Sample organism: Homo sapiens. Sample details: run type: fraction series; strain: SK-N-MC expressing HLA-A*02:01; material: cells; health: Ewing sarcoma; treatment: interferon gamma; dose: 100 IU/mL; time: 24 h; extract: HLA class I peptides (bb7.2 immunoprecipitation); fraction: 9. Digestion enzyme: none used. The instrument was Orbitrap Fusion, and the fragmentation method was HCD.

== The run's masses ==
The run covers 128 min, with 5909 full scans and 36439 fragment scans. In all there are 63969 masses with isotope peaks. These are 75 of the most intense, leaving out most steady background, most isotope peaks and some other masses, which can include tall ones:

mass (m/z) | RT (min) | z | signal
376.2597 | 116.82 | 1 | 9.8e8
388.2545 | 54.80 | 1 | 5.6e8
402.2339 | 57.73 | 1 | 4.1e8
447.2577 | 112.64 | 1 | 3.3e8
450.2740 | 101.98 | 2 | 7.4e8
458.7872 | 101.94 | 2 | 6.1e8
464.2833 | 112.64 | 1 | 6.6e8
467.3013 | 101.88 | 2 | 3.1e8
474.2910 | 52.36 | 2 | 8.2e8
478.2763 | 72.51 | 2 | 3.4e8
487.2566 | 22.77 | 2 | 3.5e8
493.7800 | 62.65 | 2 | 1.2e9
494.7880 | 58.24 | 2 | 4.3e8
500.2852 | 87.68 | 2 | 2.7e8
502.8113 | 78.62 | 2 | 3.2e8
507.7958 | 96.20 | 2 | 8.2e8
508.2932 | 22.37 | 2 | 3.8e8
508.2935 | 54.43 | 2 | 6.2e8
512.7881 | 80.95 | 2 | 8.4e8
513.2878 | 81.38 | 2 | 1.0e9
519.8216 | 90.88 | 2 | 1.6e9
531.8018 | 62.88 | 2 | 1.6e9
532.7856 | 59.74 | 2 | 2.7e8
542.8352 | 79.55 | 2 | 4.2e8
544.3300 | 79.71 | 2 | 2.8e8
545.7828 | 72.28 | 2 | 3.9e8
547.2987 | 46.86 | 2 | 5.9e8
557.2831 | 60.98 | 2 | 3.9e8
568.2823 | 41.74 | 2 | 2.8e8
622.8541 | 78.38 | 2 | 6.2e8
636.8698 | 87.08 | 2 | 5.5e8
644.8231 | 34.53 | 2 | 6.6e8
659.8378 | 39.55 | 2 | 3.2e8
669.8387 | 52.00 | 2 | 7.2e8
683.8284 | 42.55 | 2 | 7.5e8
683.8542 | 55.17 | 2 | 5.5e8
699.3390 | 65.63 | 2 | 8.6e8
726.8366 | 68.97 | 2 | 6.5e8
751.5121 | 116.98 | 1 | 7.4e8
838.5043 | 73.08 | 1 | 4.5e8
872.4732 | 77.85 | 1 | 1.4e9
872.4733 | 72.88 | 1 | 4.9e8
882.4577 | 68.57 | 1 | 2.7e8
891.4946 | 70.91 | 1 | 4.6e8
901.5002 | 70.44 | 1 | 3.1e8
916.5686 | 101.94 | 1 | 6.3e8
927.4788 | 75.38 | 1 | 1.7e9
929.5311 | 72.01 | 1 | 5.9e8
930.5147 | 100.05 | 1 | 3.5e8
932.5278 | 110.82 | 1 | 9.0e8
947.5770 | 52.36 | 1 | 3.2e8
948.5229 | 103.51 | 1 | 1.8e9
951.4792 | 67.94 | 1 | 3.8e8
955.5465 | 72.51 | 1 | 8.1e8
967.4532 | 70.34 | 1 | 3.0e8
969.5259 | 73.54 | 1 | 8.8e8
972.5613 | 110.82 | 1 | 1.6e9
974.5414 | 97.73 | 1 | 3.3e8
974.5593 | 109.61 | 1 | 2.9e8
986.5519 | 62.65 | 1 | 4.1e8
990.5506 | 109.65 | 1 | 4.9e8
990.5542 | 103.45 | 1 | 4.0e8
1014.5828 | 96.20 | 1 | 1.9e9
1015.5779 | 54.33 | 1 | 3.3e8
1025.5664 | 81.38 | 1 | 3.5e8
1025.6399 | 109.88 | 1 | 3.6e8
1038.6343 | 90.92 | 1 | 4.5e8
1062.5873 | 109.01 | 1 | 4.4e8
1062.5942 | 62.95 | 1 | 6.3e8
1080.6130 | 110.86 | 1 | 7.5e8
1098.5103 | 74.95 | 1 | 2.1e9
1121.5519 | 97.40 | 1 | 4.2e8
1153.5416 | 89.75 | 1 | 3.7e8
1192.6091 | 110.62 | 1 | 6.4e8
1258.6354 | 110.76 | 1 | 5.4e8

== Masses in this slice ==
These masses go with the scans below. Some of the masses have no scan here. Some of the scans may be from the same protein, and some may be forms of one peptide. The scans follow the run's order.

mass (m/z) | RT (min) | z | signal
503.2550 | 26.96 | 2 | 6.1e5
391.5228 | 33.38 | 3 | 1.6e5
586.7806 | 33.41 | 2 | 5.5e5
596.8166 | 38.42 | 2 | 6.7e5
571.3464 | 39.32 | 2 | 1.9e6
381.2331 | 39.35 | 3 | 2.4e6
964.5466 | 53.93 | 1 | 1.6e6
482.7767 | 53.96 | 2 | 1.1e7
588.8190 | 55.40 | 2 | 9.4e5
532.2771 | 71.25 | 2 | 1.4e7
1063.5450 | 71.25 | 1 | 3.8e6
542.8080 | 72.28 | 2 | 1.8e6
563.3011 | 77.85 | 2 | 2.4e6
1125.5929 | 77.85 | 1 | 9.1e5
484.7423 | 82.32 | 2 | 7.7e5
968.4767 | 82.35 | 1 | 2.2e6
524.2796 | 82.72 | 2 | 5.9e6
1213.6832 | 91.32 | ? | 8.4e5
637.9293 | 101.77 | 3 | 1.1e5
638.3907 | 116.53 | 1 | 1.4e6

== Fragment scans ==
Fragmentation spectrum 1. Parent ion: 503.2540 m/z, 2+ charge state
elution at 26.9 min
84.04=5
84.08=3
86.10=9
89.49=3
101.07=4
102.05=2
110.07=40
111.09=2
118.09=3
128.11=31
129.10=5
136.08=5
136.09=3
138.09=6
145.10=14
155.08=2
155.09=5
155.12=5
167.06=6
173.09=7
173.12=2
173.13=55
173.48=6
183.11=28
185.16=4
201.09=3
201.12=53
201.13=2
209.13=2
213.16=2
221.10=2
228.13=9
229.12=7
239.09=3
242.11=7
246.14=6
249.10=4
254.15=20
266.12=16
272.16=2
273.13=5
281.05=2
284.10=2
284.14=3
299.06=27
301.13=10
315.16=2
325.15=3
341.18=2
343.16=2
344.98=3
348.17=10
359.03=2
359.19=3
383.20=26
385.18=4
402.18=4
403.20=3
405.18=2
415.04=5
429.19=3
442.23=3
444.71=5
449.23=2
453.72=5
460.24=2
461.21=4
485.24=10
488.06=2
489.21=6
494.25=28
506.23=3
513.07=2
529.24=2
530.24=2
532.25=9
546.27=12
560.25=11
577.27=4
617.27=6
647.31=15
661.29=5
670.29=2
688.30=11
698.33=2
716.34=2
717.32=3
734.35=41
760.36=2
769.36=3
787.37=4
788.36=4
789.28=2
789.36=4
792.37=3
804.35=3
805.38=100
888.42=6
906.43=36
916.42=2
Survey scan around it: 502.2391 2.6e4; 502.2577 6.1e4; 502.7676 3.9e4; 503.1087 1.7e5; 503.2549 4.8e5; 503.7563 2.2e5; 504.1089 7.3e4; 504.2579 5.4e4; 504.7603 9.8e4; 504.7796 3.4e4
Rank 1: VTASTYHQV
ID confidence: 99%
Next best: none
Source protein: Nucleolar protein 6 (NOL6, Q9H6R4)
Explained peaks: 84.04 (Imm-Q-NH3) | 101.07 (Imm-Q) | 110.07 (Imm-H) | 118.09 (y1) | 136.08 (Imm-Y) | 145.10 (TA-CO internal) | 155.08 (TA-H2O internal) | 173.09 (TA internal) | 173.13 (a2) | 183.11 (b2-H2O) | 201.12 (b2) | 228.13 (y2-H2O) | 229.12 (y2-NH3) | 246.14 (y2) | 254.15 (b3-H2O) | 266.12 (HQ internal) | 272.16 (b3) | 273.13 (YH-CO internal) | 301.13 (YH internal) | 315.16 (y5-H2O(2+)) | 341.18 (b4-H2O) | 359.19 (b4) | 383.20 (y3) | 402.18 (TYH internal) | 403.20 (y7(2+)) | 429.19 (YHQ internal) | 442.23 (b5-H2O) | 444.71 (b8(2+)) | 453.72 (y8(2+)) | 460.24 (b5) | 489.21 (STYH internal) | 494.25 (precursor-H2O(2+)) | 529.24 (y4-NH3) | 530.24 (TYHQ internal) | 546.27 (y4) | 647.31 (y5) | 716.34 (y6-H2O) | 717.32 (y6-NH3) | 734.35 (y6) | 760.36 (b7) | 787.37 (y7-H2O) | 788.36 (y7-NH3) | 805.38 (y7) | 888.42 (b8) | 906.43 (y8)

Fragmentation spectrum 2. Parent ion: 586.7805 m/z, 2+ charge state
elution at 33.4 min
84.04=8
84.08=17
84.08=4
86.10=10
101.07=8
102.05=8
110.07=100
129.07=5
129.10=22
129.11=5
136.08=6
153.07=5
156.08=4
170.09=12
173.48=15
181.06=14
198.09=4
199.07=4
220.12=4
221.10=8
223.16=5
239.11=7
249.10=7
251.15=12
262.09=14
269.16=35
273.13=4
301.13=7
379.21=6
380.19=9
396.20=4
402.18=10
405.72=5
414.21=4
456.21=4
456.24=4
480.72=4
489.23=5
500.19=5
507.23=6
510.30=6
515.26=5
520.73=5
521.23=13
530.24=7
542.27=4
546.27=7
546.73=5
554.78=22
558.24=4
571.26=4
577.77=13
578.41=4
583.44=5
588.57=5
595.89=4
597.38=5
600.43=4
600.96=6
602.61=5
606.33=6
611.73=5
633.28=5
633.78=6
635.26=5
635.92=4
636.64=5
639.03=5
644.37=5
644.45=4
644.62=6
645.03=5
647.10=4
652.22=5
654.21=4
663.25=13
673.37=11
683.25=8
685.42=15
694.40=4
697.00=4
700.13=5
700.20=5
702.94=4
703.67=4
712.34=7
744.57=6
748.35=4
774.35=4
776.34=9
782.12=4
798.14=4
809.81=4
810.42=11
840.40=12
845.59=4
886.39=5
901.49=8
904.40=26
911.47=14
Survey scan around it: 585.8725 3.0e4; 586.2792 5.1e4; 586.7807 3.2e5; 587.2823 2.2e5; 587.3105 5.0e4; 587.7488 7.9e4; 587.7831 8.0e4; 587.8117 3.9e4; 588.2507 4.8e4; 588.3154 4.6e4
Rank 1: NM(+15.99)THYIQHL
ID confidence: 99%
Next best: none
Source protein: Endoplasmic reticulum-Golgi intermediate compartment protein 3 (ERGIC3, Q9Y282)
Explained peaks: 84.04 (Imm-Q-NH3) | 86.10 (Imm-L/I) | 101.07 (Imm-Q) | 110.07 (Imm-H) | 136.08 (Imm-Y) | 198.09 (b2-CH4SO) | 251.15 (y2-H2O) | 262.09 (b2) | 269.16 (y2) | 379.21 (y3-H2O) | 380.19 (y3-NH3) | 402.18 (THY internal) | 405.72 (y6(2+)) | 414.21 (HYI internal) | 456.24 (y7(2+)) | 500.19 (b4) | 510.30 (y4) | 515.26 (THYI internal) | 521.23 (b8(2+)) | 542.27 (HYIQ internal) | 554.78 (precursor-CH4SO(2+)) | 577.77 (precursor-H2O(2+)) | 635.26 (a5) | 663.25 (b5) | 673.37 (y5) | 712.34 (b6-CH4SO) | 776.34 (b6) | 810.42 (y6) | 840.40 (b7-CH4SO) | 886.39 (b7-H2O) | 904.40 (b7) | 911.47 (y7)

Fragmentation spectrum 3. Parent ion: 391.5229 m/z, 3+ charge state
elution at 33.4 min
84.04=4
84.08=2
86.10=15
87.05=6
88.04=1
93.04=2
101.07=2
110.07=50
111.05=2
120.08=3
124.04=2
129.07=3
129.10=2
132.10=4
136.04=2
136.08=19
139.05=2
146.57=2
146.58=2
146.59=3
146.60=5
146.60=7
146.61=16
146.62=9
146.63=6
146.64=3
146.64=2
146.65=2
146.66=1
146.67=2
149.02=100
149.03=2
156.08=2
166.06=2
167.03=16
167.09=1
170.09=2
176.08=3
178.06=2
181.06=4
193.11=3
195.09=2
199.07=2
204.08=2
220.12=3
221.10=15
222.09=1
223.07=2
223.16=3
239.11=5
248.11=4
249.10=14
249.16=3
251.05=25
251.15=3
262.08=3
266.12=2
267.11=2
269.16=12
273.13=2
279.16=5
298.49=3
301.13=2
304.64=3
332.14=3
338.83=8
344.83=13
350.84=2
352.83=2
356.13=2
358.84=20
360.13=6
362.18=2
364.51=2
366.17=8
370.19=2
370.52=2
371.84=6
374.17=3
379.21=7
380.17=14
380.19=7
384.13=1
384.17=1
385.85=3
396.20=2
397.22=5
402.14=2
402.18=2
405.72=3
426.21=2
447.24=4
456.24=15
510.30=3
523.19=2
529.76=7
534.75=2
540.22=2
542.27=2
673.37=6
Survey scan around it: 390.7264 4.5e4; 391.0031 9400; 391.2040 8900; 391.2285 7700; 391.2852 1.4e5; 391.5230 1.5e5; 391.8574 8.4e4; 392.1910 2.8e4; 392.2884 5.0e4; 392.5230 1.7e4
Same neutral mass as scan 2, in a different charge state and at about the same time. Recurring here: scan 2's b2, y2, y4, y5, y6(2+) and y7(2+).
Rank 1: NM(+15.99)THYIQHL
ID confidence: 99%
Next best: none
Source protein: Endoplasmic reticulum-Golgi intermediate compartment protein 3 (ERGIC3, Q9Y282)
Explained peaks: 84.04 (Imm-Q-NH3) | 86.10 (Imm-L/I) | 87.05 (a1) | 101.07 (Imm-Q) | 110.07 (Imm-H) | 132.10 (y1) | 136.08 (Imm-Y) | 251.15 (y2-H2O) | 262.08 (b2) | 269.16 (y2) | 332.14 (b5(2+)) | 370.19 (precursor-CH4SO(3+)) | 370.52 (precursor-CH4SO(3+) iso1) | 379.21 (y3-H2O) | 380.19 (y3-NH3) | 384.17 (THY-H2O internal) | 385.85 (precursor-NH3(3+)) | 397.22 (y3) | 402.18 (THY internal) | 405.72 (y6(2+)) | 447.24 (y7-H2O(2+)) | 456.24 (y7(2+)) | 510.30 (y4) | 529.76 (y8(2+)) | 542.27 (HYIQ internal) | 673.37 (y5)

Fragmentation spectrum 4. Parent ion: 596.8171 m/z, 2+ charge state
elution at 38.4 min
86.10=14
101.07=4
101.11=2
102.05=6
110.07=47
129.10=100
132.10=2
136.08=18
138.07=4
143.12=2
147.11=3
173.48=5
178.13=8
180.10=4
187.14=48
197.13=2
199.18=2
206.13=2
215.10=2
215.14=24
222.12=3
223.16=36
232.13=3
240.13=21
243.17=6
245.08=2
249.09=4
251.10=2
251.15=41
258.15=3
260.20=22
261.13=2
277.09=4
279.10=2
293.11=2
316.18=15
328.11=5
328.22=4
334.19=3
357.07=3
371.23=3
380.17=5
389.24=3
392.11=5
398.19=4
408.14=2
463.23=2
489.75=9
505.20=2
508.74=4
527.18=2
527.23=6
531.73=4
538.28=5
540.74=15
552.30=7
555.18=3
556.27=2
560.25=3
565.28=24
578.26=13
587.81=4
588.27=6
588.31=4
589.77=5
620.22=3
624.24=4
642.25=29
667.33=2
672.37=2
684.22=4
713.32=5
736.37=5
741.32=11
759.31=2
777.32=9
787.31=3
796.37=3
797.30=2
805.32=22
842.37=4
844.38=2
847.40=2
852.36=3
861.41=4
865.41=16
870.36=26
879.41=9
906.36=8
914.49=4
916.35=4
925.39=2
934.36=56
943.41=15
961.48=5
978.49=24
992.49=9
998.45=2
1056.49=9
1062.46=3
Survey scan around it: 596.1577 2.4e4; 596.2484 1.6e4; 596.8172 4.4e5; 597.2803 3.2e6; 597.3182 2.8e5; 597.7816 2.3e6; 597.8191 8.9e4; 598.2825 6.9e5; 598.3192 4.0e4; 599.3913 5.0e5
Rank 1: TLIEKTM(+15.99)QNV
ID confidence: 99%
Next best: none
Source protein: Transferrin receptor protein 1 (TFRC, P02786)
Explained peaks: 86.10 (Imm-L/I) | 101.07 (Imm-Q) | 101.11 (Imm-K) | 102.05 (Imm-E) | 187.14 (a2) | 197.13 (b2-H2O) | 215.10 (y2-NH3) | 215.14 (b2) | 232.13 (y2) | 328.22 (b3) | 489.75 (y8(2+)) | 538.28 (b9(2+)) | 587.81 (precursor-H2O(2+)) | 588.31 (precursor-H2O(2+) iso1) | 672.37 (y6-CH4SO) | 736.37 (y6) | 847.40 (y7-H2O) | 865.41 (y7) | 914.49 (y8-CH4SO) | 978.49 (y8)
Another precursor seems to contribute: HLM(+15.99)EDYEKL [z=2] - 132.10 (y1) | 251.15 (b2) | 260.20 (y2) | 389.24 (y3) | 398.19 (b3) | 527.23 (b4) | 552.30 (y4) | 642.25 (b5) | 667.33 (y5) | 796.37 (y6) | 805.32 (b6) | 934.36 (b7) | 943.41 (y7) | 1056.49 (y8) | 1062.46 (b8)

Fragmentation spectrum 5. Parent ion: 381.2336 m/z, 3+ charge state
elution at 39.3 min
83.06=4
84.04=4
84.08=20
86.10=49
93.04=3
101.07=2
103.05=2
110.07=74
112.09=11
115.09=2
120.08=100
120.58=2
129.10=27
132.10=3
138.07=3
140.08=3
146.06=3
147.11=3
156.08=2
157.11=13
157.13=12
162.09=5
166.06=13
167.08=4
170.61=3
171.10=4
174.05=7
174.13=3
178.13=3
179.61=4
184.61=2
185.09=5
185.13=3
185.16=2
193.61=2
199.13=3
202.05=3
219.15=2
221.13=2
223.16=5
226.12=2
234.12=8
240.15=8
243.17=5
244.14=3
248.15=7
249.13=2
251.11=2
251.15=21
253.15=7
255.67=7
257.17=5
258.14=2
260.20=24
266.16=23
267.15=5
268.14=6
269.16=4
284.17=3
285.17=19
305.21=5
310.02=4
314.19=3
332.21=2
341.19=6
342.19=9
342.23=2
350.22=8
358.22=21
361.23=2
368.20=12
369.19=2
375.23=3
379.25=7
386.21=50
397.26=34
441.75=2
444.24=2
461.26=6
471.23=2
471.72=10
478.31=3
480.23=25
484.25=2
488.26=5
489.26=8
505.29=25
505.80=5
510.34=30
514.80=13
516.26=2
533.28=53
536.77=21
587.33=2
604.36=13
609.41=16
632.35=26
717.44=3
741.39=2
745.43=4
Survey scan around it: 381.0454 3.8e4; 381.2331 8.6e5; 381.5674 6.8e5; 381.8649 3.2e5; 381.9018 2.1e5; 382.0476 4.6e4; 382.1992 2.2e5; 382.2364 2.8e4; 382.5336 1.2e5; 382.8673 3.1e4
Rank 1: RQTFVIHKL
ID confidence: 99%
Next best: none
Source protein: Shugoshin 2 (SGO2, Q562F6)
Explained peaks: 84.04 (Imm-Q-NH3) | 84.08 (Imm-K-NH3) | 86.10 (Imm-L/I) | 101.07 (Imm-Q) | 110.07 (Imm-H) | 112.09 (Imm-R-NH3) | 120.08 (Imm-F) | 132.10 (y1) | 184.61 (b3-H2O(2+)) | 193.61 (b3(2+)) | 199.13 (y3(2+)) | 223.16 (IH-CO internal) | 243.17 (y2-NH3) | 251.15 (IH internal) | 255.67 (y4(2+)) | 257.17 (a2) | 258.14 (b4-H2O(2+)) | 260.20 (y2) | 266.16 (HK internal) | 267.15 (b4(2+)) | 268.14 (b2-NH3) | 285.17 (b2) | 305.21 (y5(2+)) | 350.22 (VIH internal) | 358.22 (a3) | 368.20 (b3-H2O) | 369.19 (b3-NH3) | 375.23 (precursor-H2O(3+)) | 379.25 (y3-H2O) | 386.21 (b3) | 397.26 (y3) | 441.75 (b7(2+)) | 478.31 (VIHK internal) | 505.29 (a4) | 505.80 (b8(2+)) | 510.34 (y4) | 516.26 (b4-NH3) | 533.28 (b4) | 604.36 (a5) | 609.41 (y5) | 632.35 (b5) | 717.44 (a6) | 745.43 (b6)

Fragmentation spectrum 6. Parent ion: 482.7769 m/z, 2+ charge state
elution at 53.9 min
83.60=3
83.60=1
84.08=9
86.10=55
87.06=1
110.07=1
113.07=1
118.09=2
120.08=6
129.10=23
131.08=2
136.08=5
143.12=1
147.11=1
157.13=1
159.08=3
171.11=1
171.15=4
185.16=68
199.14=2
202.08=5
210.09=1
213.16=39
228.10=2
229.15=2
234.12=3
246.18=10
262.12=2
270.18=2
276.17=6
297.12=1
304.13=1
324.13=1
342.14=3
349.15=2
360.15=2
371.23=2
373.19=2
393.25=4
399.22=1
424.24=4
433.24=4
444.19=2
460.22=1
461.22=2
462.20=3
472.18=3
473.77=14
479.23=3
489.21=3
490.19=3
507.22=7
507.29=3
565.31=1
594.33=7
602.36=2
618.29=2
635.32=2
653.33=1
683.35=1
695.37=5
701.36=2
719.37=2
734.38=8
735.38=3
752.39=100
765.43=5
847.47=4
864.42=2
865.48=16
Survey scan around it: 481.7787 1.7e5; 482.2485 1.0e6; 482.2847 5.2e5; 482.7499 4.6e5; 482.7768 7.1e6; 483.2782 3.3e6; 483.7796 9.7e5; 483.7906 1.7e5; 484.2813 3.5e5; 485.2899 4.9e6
Rank 1: VLGTSNFKV
ID confidence: 90%
Next best: VLGTNSFVK, probability 10%
Source protein: Transferrin receptor protein 1 (TFRC, P02786)
Explained peaks (first sequence): 84.08 (Imm-K-NH3) | 86.10 (Imm-L/I) | 87.06 (Imm-N) | 118.09 (y1) | 120.08 (Imm-F) | 131.08 (GT-CO internal) | 143.12 (LG-CO internal) | 159.08 (GT internal) | 171.11 (LG internal) | 185.16 (a2) | 202.08 (SN internal) | 213.16 (b2) | 229.15 (y2-NH3) | 234.12 (NF-CO internal) | 246.18 (y2) | 262.12 (NF internal) | 270.18 (b3) | 276.17 (FK internal) | 349.15 (SNF internal) | 360.15 (GTSN internal) | 371.23 (b4) | 393.25 (y3) | 424.24 (b8(2+)) | 433.24 (y8(2+)) | 473.77 (precursor-H2O(2+)) | 507.29 (y4) | 594.33 (y5) | 695.37 (y6) | 701.36 (b7-H2O) | 719.37 (b7) | 734.38 (y7-H2O) | 752.39 (y7) | 847.47 (b8) | 865.48 (y8)

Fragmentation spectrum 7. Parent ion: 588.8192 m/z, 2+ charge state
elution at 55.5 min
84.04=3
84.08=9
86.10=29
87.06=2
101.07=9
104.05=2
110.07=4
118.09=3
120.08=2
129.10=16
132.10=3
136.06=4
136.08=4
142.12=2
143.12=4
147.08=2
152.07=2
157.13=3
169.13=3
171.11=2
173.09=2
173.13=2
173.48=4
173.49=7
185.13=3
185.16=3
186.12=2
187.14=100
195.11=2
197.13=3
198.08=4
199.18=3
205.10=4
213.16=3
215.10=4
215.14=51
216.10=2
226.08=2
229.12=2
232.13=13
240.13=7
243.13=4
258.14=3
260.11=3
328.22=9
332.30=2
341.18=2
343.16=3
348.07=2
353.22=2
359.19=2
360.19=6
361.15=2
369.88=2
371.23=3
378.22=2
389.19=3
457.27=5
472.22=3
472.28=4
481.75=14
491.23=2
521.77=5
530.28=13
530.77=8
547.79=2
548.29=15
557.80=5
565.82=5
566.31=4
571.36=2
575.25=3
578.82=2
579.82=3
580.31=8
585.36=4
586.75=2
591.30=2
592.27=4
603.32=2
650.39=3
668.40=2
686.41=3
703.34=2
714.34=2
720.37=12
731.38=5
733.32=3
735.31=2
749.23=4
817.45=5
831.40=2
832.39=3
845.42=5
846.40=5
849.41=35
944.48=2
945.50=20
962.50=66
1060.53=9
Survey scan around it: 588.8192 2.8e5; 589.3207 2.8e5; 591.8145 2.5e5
Relative to scan 4, the neutral mass is about 16.00 Da lighter. Recurring here: that scan's b2, b3 and y2. Moved by the same mass, divided by the ion's charge: that scan's b9(2+) to 530.28, y6 to 720.37, y7 to 849.41, y8 to 962.50, y8(2+) to 481.75.
Rank 1: TLIEKTMQNV
ID confidence: 99%
Next best: none
Source protein: Transferrin receptor protein 1 (TFRC, P02786)
Explained peaks: 84.04 (Imm-E-H2O) | 84.08 (Imm-K-NH3) | 86.10 (Imm-L/I) | 87.06 (Imm-N) | 101.07 (Imm-Q) | 104.05 (Imm-M) | 118.09 (y1) | 187.14 (a2) | 197.13 (b2-H2O) | 215.10 (y2-NH3) | 215.14 (b2) | 232.13 (y2) | 240.13 (EK-H2O internal) | 243.13 (IE internal) | 258.14 (EK internal) | 260.11 (MQ internal) | 328.22 (b3) | 341.18 (EKT-H2O internal) | 343.16 (y3-NH3) | 353.22 (IEK-H2O internal) | 359.19 (EKT internal) | 360.19 (y3) | 361.15 (TMQ internal) | 371.23 (IEK internal) | 457.27 (b4) | 472.28 (IEKT internal) | 481.75 (y8(2+)) | 491.23 (y4) | 521.77 (b9-NH3(2+)) | 530.28 (b9(2+)) | 575.25 (y5-NH3) | 579.82 (precursor-H2O(2+)) | 580.31 (precursor-NH3(2+)) | 585.36 (b5) | 592.27 (y5) | 668.40 (b6-H2O) | 686.41 (b6) | 703.34 (y6-NH3) | 720.37 (y6) | 817.45 (b7) | 831.40 (y7-H2O) | 832.39 (y7-NH3) | 849.41 (y7) | 944.48 (y8-H2O) | 945.50 (b8) | 962.50 (y8)

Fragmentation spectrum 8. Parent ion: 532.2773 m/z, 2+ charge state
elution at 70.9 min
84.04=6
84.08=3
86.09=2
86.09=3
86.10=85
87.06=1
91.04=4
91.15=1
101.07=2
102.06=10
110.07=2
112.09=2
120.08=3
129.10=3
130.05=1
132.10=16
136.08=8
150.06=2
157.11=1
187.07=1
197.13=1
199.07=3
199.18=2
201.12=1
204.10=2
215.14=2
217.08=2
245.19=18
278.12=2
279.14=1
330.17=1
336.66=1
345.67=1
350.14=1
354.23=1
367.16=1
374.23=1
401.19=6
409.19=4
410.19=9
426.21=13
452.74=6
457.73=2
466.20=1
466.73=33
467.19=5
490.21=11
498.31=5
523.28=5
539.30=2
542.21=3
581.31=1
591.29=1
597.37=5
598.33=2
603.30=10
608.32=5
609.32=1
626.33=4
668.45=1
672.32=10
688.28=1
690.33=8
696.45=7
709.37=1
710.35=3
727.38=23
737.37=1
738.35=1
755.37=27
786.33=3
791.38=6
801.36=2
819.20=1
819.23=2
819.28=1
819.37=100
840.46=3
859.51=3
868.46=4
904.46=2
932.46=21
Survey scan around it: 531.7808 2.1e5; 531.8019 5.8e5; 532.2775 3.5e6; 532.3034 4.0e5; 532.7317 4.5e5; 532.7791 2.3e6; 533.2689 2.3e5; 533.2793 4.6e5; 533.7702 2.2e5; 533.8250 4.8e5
Rank 1: RM(+15.99)ADLSELL
ID confidence: 99%
Next best: none
Source protein: Heme oxygenase 2 (HMOX2, P30519)
Explained peaks: 84.04 (Imm-E-H2O) | 86.10 (Imm-L/I) | 102.06 (Imm-E) | 112.09 (Imm-R-NH3) | 132.10 (y1) | 187.07 (AD internal) | 199.07 (SE-H2O internal) | 201.12 (LS internal) | 217.08 (SE internal) | 245.19 (y2) | 330.17 (LSE internal) | 336.66 (b6-H2O(2+)) | 345.67 (b6(2+)) | 374.23 (y3) | 401.19 (b7-H2O(2+)) | 410.19 (b7(2+)) | 426.21 (b4-CH4SO) | 457.73 (b8-H2O(2+)) | 466.73 (b8(2+)) | 490.21 (b4) | 523.28 (precursor-H2O(2+)) | 539.30 (b5-CH4SO) | 603.30 (b5) | 626.33 (b6-CH4SO) | 672.32 (b6-H2O) | 690.33 (b6) | 755.37 (b7-CH4SO) | 791.38 (a7) | 801.36 (b7-H2O) | 819.37 (b7) | 868.46 (b8-CH4SO) | 904.46 (a8) | 932.46 (b8)

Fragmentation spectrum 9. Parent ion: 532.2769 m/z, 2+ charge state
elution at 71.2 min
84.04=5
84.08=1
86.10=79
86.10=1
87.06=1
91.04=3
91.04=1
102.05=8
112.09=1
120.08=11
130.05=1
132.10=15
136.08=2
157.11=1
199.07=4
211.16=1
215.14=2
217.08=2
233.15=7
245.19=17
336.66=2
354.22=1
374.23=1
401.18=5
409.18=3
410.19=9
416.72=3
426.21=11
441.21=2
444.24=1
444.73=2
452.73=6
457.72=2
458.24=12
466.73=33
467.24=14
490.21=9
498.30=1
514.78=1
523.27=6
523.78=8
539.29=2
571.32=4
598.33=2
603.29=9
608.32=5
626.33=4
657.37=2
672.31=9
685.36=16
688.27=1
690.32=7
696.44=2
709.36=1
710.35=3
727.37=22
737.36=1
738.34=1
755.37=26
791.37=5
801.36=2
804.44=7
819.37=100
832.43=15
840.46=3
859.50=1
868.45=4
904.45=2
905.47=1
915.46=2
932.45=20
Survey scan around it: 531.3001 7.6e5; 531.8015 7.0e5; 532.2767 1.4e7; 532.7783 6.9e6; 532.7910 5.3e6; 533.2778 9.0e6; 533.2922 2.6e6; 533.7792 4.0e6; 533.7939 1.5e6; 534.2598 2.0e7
The same precursor as scan 8 and at about the same time. Recurring here: scan 8's b6, b7, b7(2+), b8, b8(2+), y1, y2 and y3.
Rank 1: RM(+15.99)ADLSELL
ID confidence: 99%
Next best: none
Source protein: Heme oxygenase 2 (HMOX2, P30519)
Explained peaks: 84.04 (Imm-E-H2O) | 86.10 (Imm-L/I) | 102.05 (Imm-E) | 112.09 (Imm-R-NH3) | 132.10 (y1) | 199.07 (SE-H2O internal) | 217.08 (SE internal) | 245.19 (y2) | 336.66 (b6-H2O(2+)) | 374.23 (y3) | 401.18 (b7-H2O(2+)) | 410.19 (b7(2+)) | 426.21 (b4-CH4SO) | 457.72 (b8-H2O(2+)) | 466.73 (b8(2+)) | 490.21 (b4) | 523.27 (precursor-H2O(2+)) | 539.29 (b5-CH4SO) | 603.29 (b5) | 626.33 (b6-CH4SO) | 672.31 (b6-H2O) | 690.32 (b6) | 755.37 (b7-CH4SO) | 791.37 (a7) | 801.36 (b7-H2O) | 819.37 (b7) | 868.45 (b8-CH4SO) | 904.45 (a8) | 932.45 (b8)

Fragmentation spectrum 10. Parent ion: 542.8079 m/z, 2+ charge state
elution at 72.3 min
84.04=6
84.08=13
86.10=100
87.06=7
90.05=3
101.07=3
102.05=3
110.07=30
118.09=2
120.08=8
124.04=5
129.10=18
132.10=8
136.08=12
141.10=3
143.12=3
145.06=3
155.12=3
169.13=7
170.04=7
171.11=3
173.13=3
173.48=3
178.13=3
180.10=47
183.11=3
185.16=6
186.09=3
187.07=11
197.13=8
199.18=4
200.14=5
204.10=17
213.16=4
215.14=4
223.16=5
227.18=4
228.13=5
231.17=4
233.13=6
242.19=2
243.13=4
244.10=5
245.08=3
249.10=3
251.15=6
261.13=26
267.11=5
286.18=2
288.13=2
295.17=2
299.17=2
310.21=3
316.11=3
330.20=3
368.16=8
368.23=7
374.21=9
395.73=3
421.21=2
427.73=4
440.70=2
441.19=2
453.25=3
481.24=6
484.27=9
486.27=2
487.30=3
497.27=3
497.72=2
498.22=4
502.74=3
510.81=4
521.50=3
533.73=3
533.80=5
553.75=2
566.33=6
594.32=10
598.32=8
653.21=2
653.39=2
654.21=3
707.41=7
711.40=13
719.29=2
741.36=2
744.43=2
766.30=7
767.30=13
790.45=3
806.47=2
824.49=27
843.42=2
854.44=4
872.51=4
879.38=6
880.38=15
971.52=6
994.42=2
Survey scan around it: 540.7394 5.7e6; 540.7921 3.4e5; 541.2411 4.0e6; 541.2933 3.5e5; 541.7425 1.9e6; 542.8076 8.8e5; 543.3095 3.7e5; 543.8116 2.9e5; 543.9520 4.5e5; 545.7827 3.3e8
Rank 1: IM(+15.99)ILTEHLV
ID confidence: 99%
Next best: none
Source protein: Nuclear cap-binding protein subunit 1 (NCBP1, Q09161)
Explained peaks: 84.04 (Imm-E-H2O) | 86.10 (Imm-L/I) | 102.05 (Imm-E) | 110.07 (Imm-H) | 118.09 (y1) | 197.13 (b2-CH4SO) | 213.16 (y2-H2O) | 231.17 (y2) | 233.13 (a2) | 261.13 (b2) | 310.21 (b3-CH4SO) | 368.16 (TEH internal) | 368.23 (y3) | 374.21 (b3) | 427.73 (b7(2+)) | 481.24 (LTEH internal) | 484.27 (b8(2+)) | 486.27 (y8(2+)) | 487.30 (b4) | 497.27 (y4) | 510.81 (precursor-CH4SO(2+)) | 533.80 (precursor-H2O(2+)) | 598.32 (y5) | 653.39 (b6-CH4SO) | 711.40 (y6) | 790.45 (b7-CH4SO) | 806.47 (y7-H2O) | 824.49 (y7) | 854.44 (b7) | 971.52 (y8)

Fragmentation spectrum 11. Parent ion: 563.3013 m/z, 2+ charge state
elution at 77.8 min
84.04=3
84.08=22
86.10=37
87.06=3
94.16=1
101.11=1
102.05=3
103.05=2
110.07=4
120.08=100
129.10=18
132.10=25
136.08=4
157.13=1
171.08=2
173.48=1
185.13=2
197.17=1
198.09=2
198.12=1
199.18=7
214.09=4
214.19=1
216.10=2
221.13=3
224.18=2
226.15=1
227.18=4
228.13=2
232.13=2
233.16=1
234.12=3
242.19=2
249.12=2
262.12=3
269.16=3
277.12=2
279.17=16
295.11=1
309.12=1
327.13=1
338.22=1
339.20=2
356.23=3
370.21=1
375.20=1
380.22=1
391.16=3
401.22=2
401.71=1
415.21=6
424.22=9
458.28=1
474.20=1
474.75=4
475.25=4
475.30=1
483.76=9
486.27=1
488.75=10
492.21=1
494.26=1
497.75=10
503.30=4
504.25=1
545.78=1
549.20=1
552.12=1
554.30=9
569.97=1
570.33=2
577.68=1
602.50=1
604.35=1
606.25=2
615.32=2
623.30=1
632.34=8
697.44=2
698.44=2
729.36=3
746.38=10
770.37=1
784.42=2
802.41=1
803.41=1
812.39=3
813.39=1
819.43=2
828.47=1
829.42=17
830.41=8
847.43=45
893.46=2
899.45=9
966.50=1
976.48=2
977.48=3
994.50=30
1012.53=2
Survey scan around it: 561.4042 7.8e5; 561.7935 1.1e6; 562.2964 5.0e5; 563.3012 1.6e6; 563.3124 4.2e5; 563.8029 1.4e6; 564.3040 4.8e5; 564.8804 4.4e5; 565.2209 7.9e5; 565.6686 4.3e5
Rank 1: KLNFENTFL
ID confidence: 99%
Next best: none
Source protein: Shugoshin 2 (SGO2, Q562F6)
Explained peaks: 84.04 (Imm-E-H2O) | 84.08 (Imm-K-NH3) | 86.10 (Imm-L/I) | 87.06 (Imm-N) | 101.11 (a1) | 102.05 (Imm-E) | 120.08 (Imm-F) | 132.10 (y1) | 198.09 (NT-H2O internal) | 214.19 (a2) | 216.10 (NT internal) | 221.13 (TF-CO internal) | 224.18 (b2-H2O) | 228.13 (LN internal) | 234.12 (NF-CO internal) | 242.19 (b2) | 249.12 (TF internal) | 262.12 (NF internal) | 277.12 (FE internal) | 279.17 (y2) | 338.22 (b3-H2O) | 339.20 (b3-NH3) | 356.23 (b3) | 375.20 (LNF internal) | 380.22 (y3) | 391.16 (NFE internal) | 415.21 (b7-H2O(2+)) | 424.22 (b7(2+)) | 475.30 (a4) | 486.27 (b4-NH3) | 488.75 (b8-H2O(2+)) | 492.21 (FENT internal) | 494.26 (y4) | 497.75 (b8(2+)) | 503.30 (b4) | 554.30 (precursor-H2O(2+)) | 604.35 (a5) | 615.32 (b5-NH3) | 623.30 (y5) | 632.34 (b5) | 729.36 (b6-NH3) | 746.38 (b6) | 770.37 (y6) | 819.43 (a7) | 829.42 (b7-H2O) | 830.41 (b7-NH3) | 847.43 (b7) | 966.50 (a8) | 976.48 (b8-H2O) | 977.48 (b8-NH3) | 994.50 (b8)
Another precursor seems to contribute: ILDDVSLTHL [z=2] - 227.18 (b2) | 269.16 (y2) | 370.21 (y3) | 570.33 (y5) | 784.42 (y7) | 899.45 (y8) | 1012.53 (y9)

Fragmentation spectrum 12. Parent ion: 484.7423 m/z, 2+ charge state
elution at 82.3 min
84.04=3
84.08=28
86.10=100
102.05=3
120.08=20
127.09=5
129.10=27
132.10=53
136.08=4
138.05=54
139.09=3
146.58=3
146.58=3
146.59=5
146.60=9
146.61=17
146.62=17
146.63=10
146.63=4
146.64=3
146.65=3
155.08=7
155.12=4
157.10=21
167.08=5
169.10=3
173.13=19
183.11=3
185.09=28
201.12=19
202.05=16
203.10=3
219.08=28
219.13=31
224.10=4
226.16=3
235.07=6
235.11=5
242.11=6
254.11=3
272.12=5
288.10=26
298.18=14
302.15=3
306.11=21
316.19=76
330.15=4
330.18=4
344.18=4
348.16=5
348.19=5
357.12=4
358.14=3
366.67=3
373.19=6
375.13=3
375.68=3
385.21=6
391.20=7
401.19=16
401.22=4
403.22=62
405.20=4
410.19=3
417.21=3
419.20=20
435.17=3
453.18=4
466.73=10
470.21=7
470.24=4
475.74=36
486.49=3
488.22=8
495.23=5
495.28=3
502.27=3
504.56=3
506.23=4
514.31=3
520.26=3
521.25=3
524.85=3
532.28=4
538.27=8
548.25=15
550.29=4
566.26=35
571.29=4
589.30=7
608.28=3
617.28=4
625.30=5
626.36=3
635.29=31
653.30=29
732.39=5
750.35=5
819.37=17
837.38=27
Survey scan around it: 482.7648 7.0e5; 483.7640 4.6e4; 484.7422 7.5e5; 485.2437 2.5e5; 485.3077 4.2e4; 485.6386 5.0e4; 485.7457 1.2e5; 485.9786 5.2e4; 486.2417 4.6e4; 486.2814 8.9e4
Rank 1: AM(+15.99)SLFSPSI
ID confidence: 99%
Next best: none
Source protein: Mediator of RNA polymerase II transcription subunit 13 (MED13, Q9UHV7)
Explained peaks: 86.10 (Imm-L/I) | 120.08 (Imm-F) | 132.10 (y1) | 155.08 (b2-CH4SO) | 157.10 (SP-CO internal) | 167.08 (SP-H2O internal) | 185.09 (SP internal) | 201.12 (y2-H2O) | 219.08 (b2) | 219.13 (y2) | 235.07 (M(+15.99)S internal) | 235.11 (FS internal) | 242.11 (b3-CH4SO) | 254.11 (SPS-H2O internal) | 272.12 (SPS internal) | 288.10 (b3-H2O) | 298.18 (y3-H2O) | 306.11 (b3) | 316.19 (y3) | 330.15 (M(+15.99)SL-H2O internal) | 330.18 (SLF-H2O internal) | 348.16 (M(+15.99)SL internal) | 348.19 (SLF internal) | 385.21 (y4-H2O) | 391.20 (a4) | 401.19 (b4-H2O) | 403.22 (y4) | 419.20 (b4) | 475.74 (precursor-H2O(2+)) | 495.23 (M(+15.99)SLF internal) | 502.27 (b5-CH4SO) | 532.28 (y5-H2O) | 538.27 (a5) | 548.25 (b5-H2O) | 550.29 (y5) | 566.26 (b5) | 589.30 (b6-CH4SO) | 625.30 (a6) | 635.29 (b6-H2O) | 653.30 (b6) | 732.39 (y7-H2O) | 750.35 (b7) | 819.37 (b8-H2O) | 837.38 (b8)

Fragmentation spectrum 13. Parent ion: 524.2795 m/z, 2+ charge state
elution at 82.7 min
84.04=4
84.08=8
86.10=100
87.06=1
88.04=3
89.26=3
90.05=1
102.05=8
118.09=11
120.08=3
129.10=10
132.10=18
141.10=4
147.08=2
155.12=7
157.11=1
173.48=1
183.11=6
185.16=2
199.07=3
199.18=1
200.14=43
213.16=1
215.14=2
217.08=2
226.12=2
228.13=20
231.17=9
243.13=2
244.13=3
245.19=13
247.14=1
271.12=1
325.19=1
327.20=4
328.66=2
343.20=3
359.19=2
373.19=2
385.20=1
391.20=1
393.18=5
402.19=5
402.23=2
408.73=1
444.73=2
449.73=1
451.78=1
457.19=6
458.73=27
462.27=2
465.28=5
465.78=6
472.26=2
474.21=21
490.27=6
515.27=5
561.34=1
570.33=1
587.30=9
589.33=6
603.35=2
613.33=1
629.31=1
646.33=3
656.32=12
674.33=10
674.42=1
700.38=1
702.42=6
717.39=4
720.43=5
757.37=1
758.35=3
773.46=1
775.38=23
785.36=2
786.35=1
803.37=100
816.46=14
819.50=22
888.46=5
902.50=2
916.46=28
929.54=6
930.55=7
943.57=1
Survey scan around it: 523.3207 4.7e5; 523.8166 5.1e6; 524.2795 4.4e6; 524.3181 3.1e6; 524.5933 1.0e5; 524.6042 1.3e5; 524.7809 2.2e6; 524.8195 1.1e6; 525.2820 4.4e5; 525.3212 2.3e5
Relative to scan 9, the neutral mass is about 15.99 Da lighter. Recurring here: that scan's y1 and y2. Moved by the same mass, divided by the ion's charge: that scan's b4 to 474.21, b5 to 587.30, b6 to 674.33, b7 to 803.37, b7(2+) to 402.19.
Rank 1: RMADLSELL
ID confidence: 99%
Next best: none
Source protein: Heme oxygenase 2 (HMOX2, P30519)
Explained peaks: 84.04 (Imm-E-H2O) | 86.10 (Imm-L/I) | 88.04 (Imm-D) | 102.05 (Imm-E) | 132.10 (y1) | 199.07 (SE-H2O internal) | 217.08 (SE internal) | 245.19 (y2) | 271.12 (b2-NH3) | 328.66 (b6-H2O(2+)) | 359.19 (b3) | 393.18 (b7-H2O(2+)) | 402.19 (b7(2+)) | 449.73 (b8-H2O(2+)) | 457.19 (b4-NH3) | 458.73 (b8(2+)) | 474.21 (b4) | 515.27 (precursor-H2O(2+)) | 587.30 (b5) | 646.33 (a6) | 656.32 (b6-H2O) | 674.33 (b6) | 775.38 (a7) | 785.36 (b7-H2O) | 786.35 (b7-NH3) | 803.37 (b7) | 888.46 (a8) | 916.46 (b8)

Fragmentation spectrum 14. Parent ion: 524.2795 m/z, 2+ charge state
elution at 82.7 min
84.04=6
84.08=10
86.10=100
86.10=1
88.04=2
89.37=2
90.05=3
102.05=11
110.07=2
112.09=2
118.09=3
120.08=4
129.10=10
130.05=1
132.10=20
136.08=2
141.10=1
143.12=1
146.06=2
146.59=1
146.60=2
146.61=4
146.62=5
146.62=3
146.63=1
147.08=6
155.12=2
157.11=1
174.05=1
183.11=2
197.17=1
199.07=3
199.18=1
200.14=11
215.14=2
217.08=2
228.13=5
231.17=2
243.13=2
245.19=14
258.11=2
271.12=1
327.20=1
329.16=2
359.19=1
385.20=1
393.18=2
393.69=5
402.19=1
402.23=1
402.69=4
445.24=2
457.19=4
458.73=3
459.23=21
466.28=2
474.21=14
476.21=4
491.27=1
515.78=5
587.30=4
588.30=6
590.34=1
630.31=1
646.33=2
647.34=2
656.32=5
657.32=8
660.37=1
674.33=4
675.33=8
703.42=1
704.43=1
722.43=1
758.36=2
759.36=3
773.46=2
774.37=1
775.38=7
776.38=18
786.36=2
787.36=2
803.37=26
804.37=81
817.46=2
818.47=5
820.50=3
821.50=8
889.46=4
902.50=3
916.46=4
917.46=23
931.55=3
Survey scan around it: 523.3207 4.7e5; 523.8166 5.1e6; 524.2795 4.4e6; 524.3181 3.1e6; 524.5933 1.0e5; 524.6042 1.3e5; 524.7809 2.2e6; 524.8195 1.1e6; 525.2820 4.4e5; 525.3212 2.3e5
Same precursor as scan 13 and at about the same time. Shared peaks include scan 13's b5, b6, b7, b7(2+), b8, b8(2+), y1 and y2.
Rank 1: RMADLSELL
ID confidence: 99%
Next best: none
Source protein: Heme oxygenase 2 (HMOX2, P30519)
Explained peaks: 84.04 (Imm-E-H2O) | 86.10 (Imm-L/I) | 88.04 (Imm-D) | 102.05 (Imm-E) | 112.09 (Imm-R-NH3) | 132.10 (y1) | 245.19 (y2) | 271.12 (b2-NH3) | 359.19 (b3) | 393.18 (b7-H2O(2+)) | 402.19 (b7(2+)) | 457.19 (b4-NH3) | 458.73 (b8(2+)) | 474.21 (b4) | 587.30 (b5) | 646.33 (a6) | 656.32 (b6-H2O) | 674.33 (b6) | 775.38 (a7) | 803.37 (b7) | 916.46 (b8)

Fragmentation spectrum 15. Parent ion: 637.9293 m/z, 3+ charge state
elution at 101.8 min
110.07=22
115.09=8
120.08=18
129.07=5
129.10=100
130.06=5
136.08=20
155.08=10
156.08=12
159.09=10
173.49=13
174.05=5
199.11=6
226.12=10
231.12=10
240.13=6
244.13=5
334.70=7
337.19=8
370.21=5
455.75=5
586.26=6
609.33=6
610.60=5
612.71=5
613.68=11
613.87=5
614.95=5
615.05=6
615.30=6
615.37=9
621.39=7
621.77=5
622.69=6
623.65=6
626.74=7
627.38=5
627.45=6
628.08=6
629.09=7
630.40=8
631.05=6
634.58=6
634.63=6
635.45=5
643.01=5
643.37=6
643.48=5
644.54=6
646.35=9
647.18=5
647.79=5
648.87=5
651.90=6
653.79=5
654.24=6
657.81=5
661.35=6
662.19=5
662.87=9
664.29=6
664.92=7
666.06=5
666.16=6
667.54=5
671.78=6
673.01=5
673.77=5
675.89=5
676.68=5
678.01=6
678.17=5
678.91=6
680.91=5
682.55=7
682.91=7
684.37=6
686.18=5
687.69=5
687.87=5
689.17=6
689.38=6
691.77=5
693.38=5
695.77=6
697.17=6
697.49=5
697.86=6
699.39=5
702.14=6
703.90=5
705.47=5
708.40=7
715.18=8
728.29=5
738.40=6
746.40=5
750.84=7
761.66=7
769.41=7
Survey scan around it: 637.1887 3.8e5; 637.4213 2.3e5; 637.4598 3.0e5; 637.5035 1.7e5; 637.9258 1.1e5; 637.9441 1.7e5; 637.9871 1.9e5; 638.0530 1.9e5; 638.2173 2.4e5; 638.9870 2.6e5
Rank 1: no confident match

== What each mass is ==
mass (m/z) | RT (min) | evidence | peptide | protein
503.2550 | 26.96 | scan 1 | VTASTYHQV | NOL6
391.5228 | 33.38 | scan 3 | NM(+15.99)THYIQHL | ERGIC3
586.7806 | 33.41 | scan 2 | NM(+15.99)THYIQHL | ERGIC3
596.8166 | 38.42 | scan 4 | TLIEKTM(+15.99)QNV | TFRC
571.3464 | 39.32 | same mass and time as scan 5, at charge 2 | RQTFVIHKL | SGO2
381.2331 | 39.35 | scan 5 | RQTFVIHKL | SGO2
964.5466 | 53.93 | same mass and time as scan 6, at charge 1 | VLGTSNFKV | TFRC
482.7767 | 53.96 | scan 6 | VLGTSNFKV | TFRC
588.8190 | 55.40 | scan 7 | TLIEKTMQNV | TFRC
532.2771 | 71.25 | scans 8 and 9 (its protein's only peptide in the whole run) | RM(+15.99)ADLSELL | HMOX2 (rests on one peptide)
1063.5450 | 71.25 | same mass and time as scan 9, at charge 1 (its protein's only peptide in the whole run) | RM(+15.99)ADLSELL | HMOX2 (rests on one peptide)
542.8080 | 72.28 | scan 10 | IM(+15.99)ILTEHLV | NCBP1
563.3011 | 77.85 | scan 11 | KLNFENTFL | SGO2
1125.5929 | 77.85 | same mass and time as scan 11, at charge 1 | KLNFENTFL | SGO2
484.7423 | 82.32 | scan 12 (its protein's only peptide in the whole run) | AM(+15.99)SLFSPSI | MED13 (rests on one peptide)
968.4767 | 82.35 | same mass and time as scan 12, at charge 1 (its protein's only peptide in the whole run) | AM(+15.99)SLFSPSI | MED13 (rests on one peptide)
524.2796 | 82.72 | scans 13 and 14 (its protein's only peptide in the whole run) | RMADLSELL | HMOX2 (rests on one peptide)
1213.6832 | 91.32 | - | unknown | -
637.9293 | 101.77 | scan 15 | unknown | -
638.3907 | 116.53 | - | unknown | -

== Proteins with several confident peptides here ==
- Scans 4, 6 and 7: 2 peptides of Transferrin receptor protein 1 (TFRC, P02786). These scans cover residues 488-496 and 504-513 of its 760 residues.
- Scans 5 and 11: 2 peptides of Shugoshin 2 (SGO2, Q562F6). These scans cover residues 88-96 and 535-543 of its 1265 residues.